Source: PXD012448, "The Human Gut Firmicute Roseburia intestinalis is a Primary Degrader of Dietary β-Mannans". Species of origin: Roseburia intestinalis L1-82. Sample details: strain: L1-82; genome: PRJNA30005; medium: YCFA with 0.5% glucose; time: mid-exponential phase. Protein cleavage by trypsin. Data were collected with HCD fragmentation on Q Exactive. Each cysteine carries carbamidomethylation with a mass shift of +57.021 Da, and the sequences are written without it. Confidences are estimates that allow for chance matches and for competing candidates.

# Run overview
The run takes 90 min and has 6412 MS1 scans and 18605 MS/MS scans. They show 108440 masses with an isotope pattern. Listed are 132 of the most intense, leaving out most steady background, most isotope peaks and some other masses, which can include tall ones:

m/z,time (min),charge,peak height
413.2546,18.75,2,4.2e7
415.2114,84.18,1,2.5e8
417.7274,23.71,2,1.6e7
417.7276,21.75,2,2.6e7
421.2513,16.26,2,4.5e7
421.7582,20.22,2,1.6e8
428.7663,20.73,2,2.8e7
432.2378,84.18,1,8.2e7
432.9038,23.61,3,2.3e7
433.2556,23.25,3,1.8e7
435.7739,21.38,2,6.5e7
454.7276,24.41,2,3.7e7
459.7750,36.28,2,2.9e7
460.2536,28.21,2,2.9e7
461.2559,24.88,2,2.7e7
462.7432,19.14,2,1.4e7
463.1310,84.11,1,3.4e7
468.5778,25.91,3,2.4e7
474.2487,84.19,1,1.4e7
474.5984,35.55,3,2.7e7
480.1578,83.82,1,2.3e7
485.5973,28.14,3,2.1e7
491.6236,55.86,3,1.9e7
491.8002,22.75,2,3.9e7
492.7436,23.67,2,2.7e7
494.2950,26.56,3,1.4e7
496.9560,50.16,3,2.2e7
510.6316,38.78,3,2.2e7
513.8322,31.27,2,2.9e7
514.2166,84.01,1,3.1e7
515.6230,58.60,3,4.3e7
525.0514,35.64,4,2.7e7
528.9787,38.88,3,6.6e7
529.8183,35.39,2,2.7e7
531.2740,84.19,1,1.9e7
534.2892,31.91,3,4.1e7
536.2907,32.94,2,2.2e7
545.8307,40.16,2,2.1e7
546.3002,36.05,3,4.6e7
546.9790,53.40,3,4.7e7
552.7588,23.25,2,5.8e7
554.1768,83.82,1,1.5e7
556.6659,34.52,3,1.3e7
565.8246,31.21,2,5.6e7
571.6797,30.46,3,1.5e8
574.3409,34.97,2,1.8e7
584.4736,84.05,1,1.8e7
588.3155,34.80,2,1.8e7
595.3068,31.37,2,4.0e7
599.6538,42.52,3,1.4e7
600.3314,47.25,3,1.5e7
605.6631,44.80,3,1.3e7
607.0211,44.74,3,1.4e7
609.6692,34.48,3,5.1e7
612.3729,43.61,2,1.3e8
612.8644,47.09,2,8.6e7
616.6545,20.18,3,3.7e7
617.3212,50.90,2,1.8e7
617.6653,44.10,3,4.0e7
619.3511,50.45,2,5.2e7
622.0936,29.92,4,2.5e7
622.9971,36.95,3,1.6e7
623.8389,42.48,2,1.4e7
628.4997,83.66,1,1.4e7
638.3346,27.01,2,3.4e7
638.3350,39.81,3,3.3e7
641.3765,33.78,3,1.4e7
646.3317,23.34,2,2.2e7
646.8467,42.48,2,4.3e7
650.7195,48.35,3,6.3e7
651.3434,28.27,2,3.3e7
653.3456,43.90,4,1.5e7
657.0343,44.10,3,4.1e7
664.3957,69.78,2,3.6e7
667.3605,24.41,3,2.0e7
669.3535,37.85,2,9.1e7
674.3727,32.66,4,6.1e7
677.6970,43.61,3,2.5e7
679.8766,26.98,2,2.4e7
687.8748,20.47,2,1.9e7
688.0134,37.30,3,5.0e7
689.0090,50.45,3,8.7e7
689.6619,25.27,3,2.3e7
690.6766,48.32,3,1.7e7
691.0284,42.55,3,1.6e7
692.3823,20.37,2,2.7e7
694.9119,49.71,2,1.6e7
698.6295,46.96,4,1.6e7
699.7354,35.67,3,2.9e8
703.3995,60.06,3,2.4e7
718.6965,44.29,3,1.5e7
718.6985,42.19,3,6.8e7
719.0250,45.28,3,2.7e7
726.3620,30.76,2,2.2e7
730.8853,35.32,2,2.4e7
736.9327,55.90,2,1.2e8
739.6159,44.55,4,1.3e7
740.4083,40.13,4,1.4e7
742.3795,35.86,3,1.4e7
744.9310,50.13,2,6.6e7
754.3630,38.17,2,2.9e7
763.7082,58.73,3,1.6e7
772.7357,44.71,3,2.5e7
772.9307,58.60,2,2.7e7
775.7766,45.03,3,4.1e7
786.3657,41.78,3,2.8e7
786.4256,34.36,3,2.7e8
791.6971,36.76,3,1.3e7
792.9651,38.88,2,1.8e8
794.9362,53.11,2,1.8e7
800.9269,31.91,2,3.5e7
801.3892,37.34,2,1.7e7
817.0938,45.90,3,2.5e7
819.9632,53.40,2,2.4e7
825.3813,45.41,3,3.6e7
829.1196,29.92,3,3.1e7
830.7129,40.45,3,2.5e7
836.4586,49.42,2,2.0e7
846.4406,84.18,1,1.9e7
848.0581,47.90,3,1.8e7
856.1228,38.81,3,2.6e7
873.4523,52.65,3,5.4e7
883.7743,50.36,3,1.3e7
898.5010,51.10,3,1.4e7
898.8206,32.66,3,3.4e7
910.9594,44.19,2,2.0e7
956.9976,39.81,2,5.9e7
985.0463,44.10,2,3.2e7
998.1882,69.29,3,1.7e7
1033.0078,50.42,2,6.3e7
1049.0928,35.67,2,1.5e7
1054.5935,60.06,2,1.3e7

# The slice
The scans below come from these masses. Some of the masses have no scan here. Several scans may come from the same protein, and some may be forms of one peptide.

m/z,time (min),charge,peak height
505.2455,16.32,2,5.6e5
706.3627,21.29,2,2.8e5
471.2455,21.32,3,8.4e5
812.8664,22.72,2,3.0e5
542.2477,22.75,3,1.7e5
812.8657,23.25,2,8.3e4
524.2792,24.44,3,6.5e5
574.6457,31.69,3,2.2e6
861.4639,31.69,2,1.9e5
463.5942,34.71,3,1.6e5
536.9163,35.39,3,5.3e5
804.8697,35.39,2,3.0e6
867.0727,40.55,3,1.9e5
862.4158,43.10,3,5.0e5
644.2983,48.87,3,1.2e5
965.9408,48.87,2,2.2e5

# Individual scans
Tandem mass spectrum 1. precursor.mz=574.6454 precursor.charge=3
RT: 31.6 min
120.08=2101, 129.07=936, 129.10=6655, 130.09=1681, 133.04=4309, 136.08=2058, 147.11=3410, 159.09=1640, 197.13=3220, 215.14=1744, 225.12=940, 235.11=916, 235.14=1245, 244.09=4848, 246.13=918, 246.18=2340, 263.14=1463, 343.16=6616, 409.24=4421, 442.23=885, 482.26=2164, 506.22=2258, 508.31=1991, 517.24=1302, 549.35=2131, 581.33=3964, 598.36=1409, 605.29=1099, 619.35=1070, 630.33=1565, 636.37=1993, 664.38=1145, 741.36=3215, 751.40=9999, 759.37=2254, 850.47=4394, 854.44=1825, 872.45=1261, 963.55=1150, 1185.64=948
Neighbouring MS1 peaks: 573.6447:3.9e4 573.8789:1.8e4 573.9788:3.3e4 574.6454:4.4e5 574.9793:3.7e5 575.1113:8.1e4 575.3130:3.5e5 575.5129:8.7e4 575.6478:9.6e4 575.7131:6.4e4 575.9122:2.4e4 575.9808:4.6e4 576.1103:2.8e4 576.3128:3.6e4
What each peak is: 751.40 y6, 129.10 y1-H2O, 343.16 internal VDQ, 244.09 internal DQ, 409.24 y3, 850.47 y7, 133.04 imm(C(cam)), 581.33 b5-H2O, 147.11 y1, 741.36 b6-H2O, 246.18 y2, 506.22 internal DQVY, 759.37 b6, 482.26 b4-H2O, 136.08 imm(Y), 636.37 y5, 508.31 y4, 854.44 b7-H2O, 215.14 a2, 130.09 y1-NH3, 263.14 internal VY, 517.24 internal KEVC, 872.45 b7, 235.14 internal VY-CO, 963.55 y8, 619.35 y5-NH3, 225.12 b2-H2O, 442.23 internal VDQV
Candidate: ELKEVCLVDQVYVK (confidence 99%)

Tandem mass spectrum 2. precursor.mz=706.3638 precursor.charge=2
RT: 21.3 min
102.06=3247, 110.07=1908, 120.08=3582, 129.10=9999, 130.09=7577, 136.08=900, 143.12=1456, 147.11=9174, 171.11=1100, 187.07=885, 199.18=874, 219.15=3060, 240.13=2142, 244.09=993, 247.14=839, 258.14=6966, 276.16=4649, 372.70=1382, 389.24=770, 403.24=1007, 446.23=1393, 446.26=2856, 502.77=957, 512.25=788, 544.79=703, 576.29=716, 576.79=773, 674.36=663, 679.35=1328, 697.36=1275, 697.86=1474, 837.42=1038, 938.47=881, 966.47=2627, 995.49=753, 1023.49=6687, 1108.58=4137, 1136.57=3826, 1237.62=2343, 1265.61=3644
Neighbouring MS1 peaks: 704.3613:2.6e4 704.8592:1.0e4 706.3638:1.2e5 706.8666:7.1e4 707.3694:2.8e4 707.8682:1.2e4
What each peak is: 129.10 y1-H2O, 147.11 y1, 130.09 y1-NH3, 258.14 y2-H2O, 1023.49 b9, 276.16 y2, 1108.58 a10, 1136.57 b10, 1265.61 b11, 120.08 imm(F), 102.06 imm(E), 219.15 a2, 446.26 y4, 966.47 b8, 1237.62 a11, 697.86 p-H2O(2+)+i, 143.12 internal GL-CO, 679.35 b5, 697.36 p-H2O(2+), 171.11 internal GL, 837.42 b7, 403.24 b3, 244.09 internal GEG, 187.07 internal GE, 938.47 a8, 247.14 b2, 512.25 b9(2+), 389.24 y3, 995.49 a9
Candidate: FVRFETGEGLEK (confidence 99%)

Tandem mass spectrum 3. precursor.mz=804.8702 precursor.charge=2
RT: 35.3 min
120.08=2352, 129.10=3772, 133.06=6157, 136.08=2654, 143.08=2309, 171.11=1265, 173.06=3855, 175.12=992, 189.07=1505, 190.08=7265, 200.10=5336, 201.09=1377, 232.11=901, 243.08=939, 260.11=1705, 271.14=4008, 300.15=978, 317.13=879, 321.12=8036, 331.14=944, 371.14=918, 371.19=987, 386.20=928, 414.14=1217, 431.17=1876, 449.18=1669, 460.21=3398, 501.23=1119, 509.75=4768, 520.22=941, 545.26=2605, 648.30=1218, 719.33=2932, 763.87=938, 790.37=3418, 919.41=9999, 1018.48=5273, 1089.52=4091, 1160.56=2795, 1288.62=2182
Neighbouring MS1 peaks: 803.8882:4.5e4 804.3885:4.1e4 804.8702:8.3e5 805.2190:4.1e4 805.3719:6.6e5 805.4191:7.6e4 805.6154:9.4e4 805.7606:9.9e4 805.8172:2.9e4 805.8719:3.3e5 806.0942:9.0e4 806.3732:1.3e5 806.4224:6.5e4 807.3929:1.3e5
What each peak is: 919.41 b8, 321.12 y3, 190.08 y2, 133.06 y1, 200.10 internal AQ, 1018.48 b9, 509.75 b9(2+), 1089.52 b10, 271.14 internal AAQ, 173.06 y2-NH3, 790.37 b7, 460.21 b8(2+), 719.33 b6, 1160.56 b11, 545.26 b10(2+), 120.08 imm(F), 143.08 internal AA, 1288.62 b12, 431.17 y4-H2O, 260.11 internal QM, 449.18 y4, 189.07 internal MG, 201.09 internal AE, 171.11 internal VA, 648.30 b5, 501.23 b4, 371.19 internal AAEV, 300.15 internal AEV, 331.14 internal AQM, 520.22 y5, 386.20 b3, 232.11 internal QM-CO, 317.13 internal QMG
Candidate: KQEDFAAEVAAQMGN (confidence 99%)

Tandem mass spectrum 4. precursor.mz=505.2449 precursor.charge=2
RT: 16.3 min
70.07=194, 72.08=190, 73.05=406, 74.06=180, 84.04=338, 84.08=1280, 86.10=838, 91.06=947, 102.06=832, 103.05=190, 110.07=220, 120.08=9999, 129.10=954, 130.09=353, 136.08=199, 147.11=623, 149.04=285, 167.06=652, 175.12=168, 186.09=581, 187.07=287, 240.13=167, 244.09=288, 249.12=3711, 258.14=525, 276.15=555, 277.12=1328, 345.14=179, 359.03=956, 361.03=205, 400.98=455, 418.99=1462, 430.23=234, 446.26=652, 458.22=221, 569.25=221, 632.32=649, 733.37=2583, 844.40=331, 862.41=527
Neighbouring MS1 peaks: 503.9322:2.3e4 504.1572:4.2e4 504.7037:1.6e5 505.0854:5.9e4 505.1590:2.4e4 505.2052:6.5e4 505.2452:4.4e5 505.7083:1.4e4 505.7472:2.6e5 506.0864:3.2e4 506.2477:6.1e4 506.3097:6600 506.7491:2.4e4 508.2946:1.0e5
Against scan 2, the neutral mass is about 402.24 Da lighter. The peaks in common include that scan's y1, y2 and y4. Moved by the same mass: that scan's b5 to 277.12 (b2 here).
What each peak is: 120.08 imm(F), 249.12 a2, 733.37 y7, 277.12 b2, 84.08 imm(K-NH3), 129.10 y1-H2O, 86.10 imm(L/I), 102.06 imm(E), 446.26 y4, 632.32 y6, 147.11 y1, 276.15 y2, 862.41 y8, 258.14 y2-H2O, 130.09 y1-NH3, 84.04 imm(E-H2O), 844.40 y8-H2O, 244.09 internal GEG, 187.07 internal GE, 74.06 imm(T), 345.14 internal TGEG
Candidate: FETGEGLEK (confidence 99%)

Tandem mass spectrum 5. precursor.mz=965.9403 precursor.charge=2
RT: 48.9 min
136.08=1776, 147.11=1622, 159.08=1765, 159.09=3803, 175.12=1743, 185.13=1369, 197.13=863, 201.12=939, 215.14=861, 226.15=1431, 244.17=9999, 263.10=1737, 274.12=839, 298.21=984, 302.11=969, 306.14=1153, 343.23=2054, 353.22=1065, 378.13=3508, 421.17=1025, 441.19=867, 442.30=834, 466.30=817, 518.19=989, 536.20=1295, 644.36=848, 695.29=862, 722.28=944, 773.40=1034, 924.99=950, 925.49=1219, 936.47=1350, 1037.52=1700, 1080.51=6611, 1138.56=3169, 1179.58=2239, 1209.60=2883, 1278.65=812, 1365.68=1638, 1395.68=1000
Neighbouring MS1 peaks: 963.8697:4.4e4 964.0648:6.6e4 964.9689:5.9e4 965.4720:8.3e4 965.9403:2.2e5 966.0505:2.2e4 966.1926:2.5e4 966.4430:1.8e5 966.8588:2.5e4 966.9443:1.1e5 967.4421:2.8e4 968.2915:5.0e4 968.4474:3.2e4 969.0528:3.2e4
What each peak is: 244.17 y2, 159.09 imm(W), 378.13 internal FDD, 1138.56 y10, 1209.60 y11, 343.23 y3, 136.08 imm(Y), 159.08 b2, 263.10 internal FD, 1037.52 y9, 147.11 y1, 226.15 y2-H2O, 936.47 y8, 536.20 b5, 306.14 b3, 773.40 y7, 421.17 b4, 1395.68 y12, 518.19 b5-H2O, 302.11 internal DW, 722.28 b6, 197.13 internal VP, 644.36 y6, 274.12 internal DW-CO, 442.30 y4
Candidate: SAFDDWATTYESDVVPK (confidence 99%)

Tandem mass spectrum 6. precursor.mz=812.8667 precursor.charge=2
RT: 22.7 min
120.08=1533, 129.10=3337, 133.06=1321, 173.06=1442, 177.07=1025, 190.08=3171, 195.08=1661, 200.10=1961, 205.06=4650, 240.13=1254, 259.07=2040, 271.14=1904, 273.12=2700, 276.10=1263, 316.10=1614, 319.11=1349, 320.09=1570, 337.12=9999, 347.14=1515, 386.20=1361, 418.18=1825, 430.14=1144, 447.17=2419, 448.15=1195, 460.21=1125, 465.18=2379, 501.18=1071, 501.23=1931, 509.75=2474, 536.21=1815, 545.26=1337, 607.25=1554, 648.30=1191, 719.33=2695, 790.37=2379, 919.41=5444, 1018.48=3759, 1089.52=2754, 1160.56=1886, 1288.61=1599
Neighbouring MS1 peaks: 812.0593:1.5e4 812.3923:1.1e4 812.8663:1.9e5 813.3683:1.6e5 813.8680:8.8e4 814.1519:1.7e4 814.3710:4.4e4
Against scan 3, the neutral mass is about 15.99 Da heavier. Shared peaks include scan 3's b9, b9(2+), b10, b10(2+), b11, b12, y1 and y2. Moved by the same mass: that scan's y3 to 337.12, y4 to 465.18, y5 to 536.21.
What each peak is: 337.12 y3, 919.41 b8, 205.06 internal M(ox)G, 1018.48 b9, 190.08 y2, 1089.52 b10, 273.12 y3-CH4SO, 719.33 b6, 509.75 b9(2+), 447.17 y4-H2O, 465.18 y4, 790.37 b7, 200.10 internal AQ, 501.23 b4, 271.14 internal AAQ, 1160.56 b11, 418.18 internal AAQM(ox), 536.21 y5, 1288.61 b12, 320.09 y3-NH3, 607.25 y6, 120.08 imm(F), 347.14 internal AQM(ox), 173.06 y2-NH3, 386.20 b3, 319.11 y3-H2O, 545.26 b10(2+), 133.06 y1, 276.10 internal QM(ox), 240.13 b2-NH3, 448.15 y4-NH3, 648.30 b5, 460.21 b8(2+), 177.07 internal M(ox)G-CO
Candidate: KQEDFAAEVAAQM(ox)GN (confidence 99%)

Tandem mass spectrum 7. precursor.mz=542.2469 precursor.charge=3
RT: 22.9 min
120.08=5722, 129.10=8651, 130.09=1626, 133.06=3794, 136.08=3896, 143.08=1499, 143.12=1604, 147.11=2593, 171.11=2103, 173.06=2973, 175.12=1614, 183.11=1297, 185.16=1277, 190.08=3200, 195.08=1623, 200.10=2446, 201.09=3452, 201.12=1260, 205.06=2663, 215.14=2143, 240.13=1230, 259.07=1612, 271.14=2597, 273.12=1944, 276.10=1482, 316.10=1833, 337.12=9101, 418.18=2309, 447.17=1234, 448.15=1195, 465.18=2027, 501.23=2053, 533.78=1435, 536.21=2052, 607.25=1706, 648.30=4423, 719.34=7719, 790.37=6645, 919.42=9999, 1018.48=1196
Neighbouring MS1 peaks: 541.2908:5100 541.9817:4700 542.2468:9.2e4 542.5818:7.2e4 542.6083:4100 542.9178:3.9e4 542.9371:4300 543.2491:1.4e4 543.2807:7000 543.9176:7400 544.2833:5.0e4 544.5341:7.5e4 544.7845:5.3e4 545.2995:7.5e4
The same neutral mass as scan 6, at another charge and at about the same time. Shared peaks include that scan's b8, b9, y1, y2, y3, y4, y5 and y6.
What each peak is: 919.42 b8, 337.12 y3, 719.34 b6, 790.37 b7, 120.08 b2-H2O(2+), 648.30 b5, 133.06 y1, 201.09 internal AE, 190.08 y2, 173.06 y2-NH3, 205.06 internal M(ox)G, 271.14 internal AAQ, 200.10 internal AQ, 418.18 internal AAQM(ox), 171.11 internal VA, 501.23 b4, 536.21 y5, 465.18 y4, 273.12 y3-CH4SO, 607.25 y6, 143.12 internal VA-CO, 143.08 internal AA, 276.10 internal QM(ox), 447.17 y4-H2O, 240.13 b2-NH3, 1018.48 b9, 448.15 y4-NH3
Candidate: KQEDFAAEVAAQM(ox)GN (confidence 99%)

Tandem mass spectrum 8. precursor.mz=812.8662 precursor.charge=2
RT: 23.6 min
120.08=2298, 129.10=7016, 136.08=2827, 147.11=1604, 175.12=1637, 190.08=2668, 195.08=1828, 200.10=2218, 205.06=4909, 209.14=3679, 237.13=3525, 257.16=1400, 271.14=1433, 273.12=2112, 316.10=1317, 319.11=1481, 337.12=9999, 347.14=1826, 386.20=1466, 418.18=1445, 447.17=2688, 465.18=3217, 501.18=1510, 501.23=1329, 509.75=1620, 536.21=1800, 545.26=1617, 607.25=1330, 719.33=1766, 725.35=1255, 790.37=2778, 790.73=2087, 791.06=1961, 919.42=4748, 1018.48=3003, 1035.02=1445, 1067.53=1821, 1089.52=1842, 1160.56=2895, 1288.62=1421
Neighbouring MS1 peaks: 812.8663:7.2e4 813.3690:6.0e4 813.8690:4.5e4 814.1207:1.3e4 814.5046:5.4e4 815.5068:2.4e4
The same precursor as scan 6. Shared peaks include that scan's b10(2+), b11, b12, y2, y3, y4, y5 and y6.
What each peak is: 337.12 y3, 205.06 internal M(ox)G, 919.42 b8, 465.18 y4, 1018.48 b9, 1160.56 b11, 790.37 b7, 447.17 y4-H2O, 190.08 y2, 120.08 imm(F), 200.10 internal AQ, 273.12 y3-CH4SO, 1089.52 b10, 347.14 internal AQM(ox), 536.21 y5, 719.33 b6, 509.75 b9(2+), 545.26 b10(2+), 319.11 y3-H2O, 386.20 b3, 418.18 internal AAQM(ox), 271.14 internal AAQ, 1288.62 b12, 257.16 b2, 607.25 y6, 501.23 b4
Candidate: KQEDFAAEVAAQM(ox)GN (confidence 99%)

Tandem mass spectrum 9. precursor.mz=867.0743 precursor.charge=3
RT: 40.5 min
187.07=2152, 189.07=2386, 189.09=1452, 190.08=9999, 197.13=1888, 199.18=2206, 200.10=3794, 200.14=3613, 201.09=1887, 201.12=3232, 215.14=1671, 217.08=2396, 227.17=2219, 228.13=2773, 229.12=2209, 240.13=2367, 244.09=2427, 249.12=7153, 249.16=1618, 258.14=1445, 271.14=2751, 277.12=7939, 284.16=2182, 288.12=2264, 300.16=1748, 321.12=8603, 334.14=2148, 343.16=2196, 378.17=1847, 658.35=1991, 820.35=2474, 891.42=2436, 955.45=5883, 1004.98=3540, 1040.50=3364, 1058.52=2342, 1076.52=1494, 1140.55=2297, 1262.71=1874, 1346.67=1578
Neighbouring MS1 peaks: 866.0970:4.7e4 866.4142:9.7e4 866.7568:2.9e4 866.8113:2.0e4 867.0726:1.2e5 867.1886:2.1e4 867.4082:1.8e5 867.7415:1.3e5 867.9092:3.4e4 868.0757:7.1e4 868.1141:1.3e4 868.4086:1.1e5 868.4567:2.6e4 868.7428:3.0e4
Compared with scan 3, this peptide measures about 990.48 Da heavier. The peaks in common include that scan's y2 and y3. Shifted by that mass, divided by the ion's charge: scan 3's b8(2+) to 955.45 (b17(2+) here), b9(2+) to 1004.98 (b18(2+) here), b10(2+) to 1040.50 (b19(2+) here).
What each peak is: 190.08 y2, 321.12 y3, 277.12 b2, 249.12 a2, 955.45 b17(2+), 200.10 internal AQ, 1004.98 b18(2+), 1040.50 b19(2+), 201.12 internal EV-CO, 271.14 internal AAQ, 244.09 internal GEG, 189.07 internal MG, 240.13 internal EK-H2O, 288.12 internal ETG, 229.12 internal EV, 187.07 internal GE, 334.14 internal DFA, 201.09 internal AE, 378.17 b3, 300.16 internal EGL, 258.14 internal EK
Candidate: FETGEGLEKKQEDFAAEVAAQMGN (confidence 90%)

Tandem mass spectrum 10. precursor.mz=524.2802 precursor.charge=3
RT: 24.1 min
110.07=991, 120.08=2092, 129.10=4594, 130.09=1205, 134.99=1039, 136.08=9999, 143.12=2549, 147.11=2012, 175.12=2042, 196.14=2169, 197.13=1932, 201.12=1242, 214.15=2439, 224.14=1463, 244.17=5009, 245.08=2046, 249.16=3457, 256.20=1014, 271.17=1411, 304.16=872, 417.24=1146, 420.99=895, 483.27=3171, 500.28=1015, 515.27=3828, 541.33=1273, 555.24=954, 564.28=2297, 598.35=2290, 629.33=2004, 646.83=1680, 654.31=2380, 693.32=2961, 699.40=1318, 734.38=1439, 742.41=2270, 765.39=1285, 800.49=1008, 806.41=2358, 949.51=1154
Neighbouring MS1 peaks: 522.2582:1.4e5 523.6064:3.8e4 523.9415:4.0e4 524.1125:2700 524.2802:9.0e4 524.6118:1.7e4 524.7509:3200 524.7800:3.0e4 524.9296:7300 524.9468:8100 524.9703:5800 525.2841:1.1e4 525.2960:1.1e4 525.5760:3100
What each peak is: 136.08 imm(Y), 129.10 y1-H2O, 249.16 a2, 564.28 y5, 147.11 y1, 646.83 y12(2+), 734.38 y7, 130.09 y1-NH3, 949.51 y9
Candidate: YLDEVSKAVGCTVK with an M+2 precursor (confidence 85%); alternatively something else (confidence 15%)

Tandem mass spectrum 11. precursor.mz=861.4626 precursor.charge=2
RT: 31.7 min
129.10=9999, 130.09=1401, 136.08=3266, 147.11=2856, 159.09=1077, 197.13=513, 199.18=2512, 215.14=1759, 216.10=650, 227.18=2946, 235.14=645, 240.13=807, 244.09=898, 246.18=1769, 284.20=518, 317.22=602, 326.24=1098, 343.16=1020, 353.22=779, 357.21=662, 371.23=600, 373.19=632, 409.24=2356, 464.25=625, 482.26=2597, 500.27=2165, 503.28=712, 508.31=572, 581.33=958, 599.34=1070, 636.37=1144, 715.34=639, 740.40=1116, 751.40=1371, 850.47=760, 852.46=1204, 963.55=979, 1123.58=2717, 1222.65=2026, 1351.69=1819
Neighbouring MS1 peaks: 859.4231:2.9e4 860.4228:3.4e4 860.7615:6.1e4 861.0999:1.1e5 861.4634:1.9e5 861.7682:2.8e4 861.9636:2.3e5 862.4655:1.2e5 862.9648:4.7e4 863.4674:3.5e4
The same neutral mass as scan 1, in a different charge state and at about the same time. The peaks in common include scan 1's y1, y2, y3, y4, y5, y6, y7 and y8.
What each peak is: 129.10 y1-H2O, 136.08 imm(Y), 147.11 y1, 1123.58 y9, 482.26 b4-H2O, 409.24 y3, 500.27 b4, 1222.65 y10, 1351.69 y11, 246.18 y2, 215.14 a2, 130.09 y1-NH3, 751.40 y6, 852.46 p-H2O(2+), 636.37 y5, 740.40 y12(2+), 599.34 b5, 343.16 internal VDQ, 963.55 y8, 581.33 b5-H2O, 244.09 internal DQ, 353.22 b3-H2O, 850.47 y7, 357.21 internal KEV, 216.10 internal DQ-CO, 373.19 internal VCL, 371.23 b3, 508.31 y4
Candidate: ELKEVCLVDQVYVK (confidence 99%)

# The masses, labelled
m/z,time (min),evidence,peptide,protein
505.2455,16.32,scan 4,FETGEGLEK,tsf
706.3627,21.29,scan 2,FVRFETGEGLEK,tsf
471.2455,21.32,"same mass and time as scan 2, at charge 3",FVRFETGEGLEK,tsf
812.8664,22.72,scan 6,KQEDFAAEVAAQM(ox)GN,tsf
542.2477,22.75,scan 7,KQEDFAAEVAAQM(ox)GN,tsf
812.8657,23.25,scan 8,KQEDFAAEVAAQM(ox)GN,tsf
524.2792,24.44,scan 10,YLDEVSKAVGCTVK with an M+2 precursor,tsf
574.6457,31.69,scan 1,ELKEVCLVDQVYVK,tsf
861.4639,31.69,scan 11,ELKEVCLVDQVYVK,tsf
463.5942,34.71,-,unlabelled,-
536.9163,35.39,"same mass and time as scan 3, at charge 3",KQEDFAAEVAAQMGN,tsf
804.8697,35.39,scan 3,KQEDFAAEVAAQMGN,tsf
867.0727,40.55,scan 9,FETGEGLEKKQEDFAAEVAAQMGN,tsf
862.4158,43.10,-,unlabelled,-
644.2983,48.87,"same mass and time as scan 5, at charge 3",SAFDDWATTYESDVVPK,Methyltransferase domain protein (C7GHK5)
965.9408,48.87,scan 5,SAFDDWATTYESDVVPK,Methyltransferase domain protein (C7GHK5)

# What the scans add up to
- Scans 1, 2, 3, 4, 6, 7, 8, 9, 10 and 11: 6 peptides of Elongation factor Ts (tsf, C7GBS4). These scans cover residues 244-257, 268-281 and 285-311 of its 311 residues.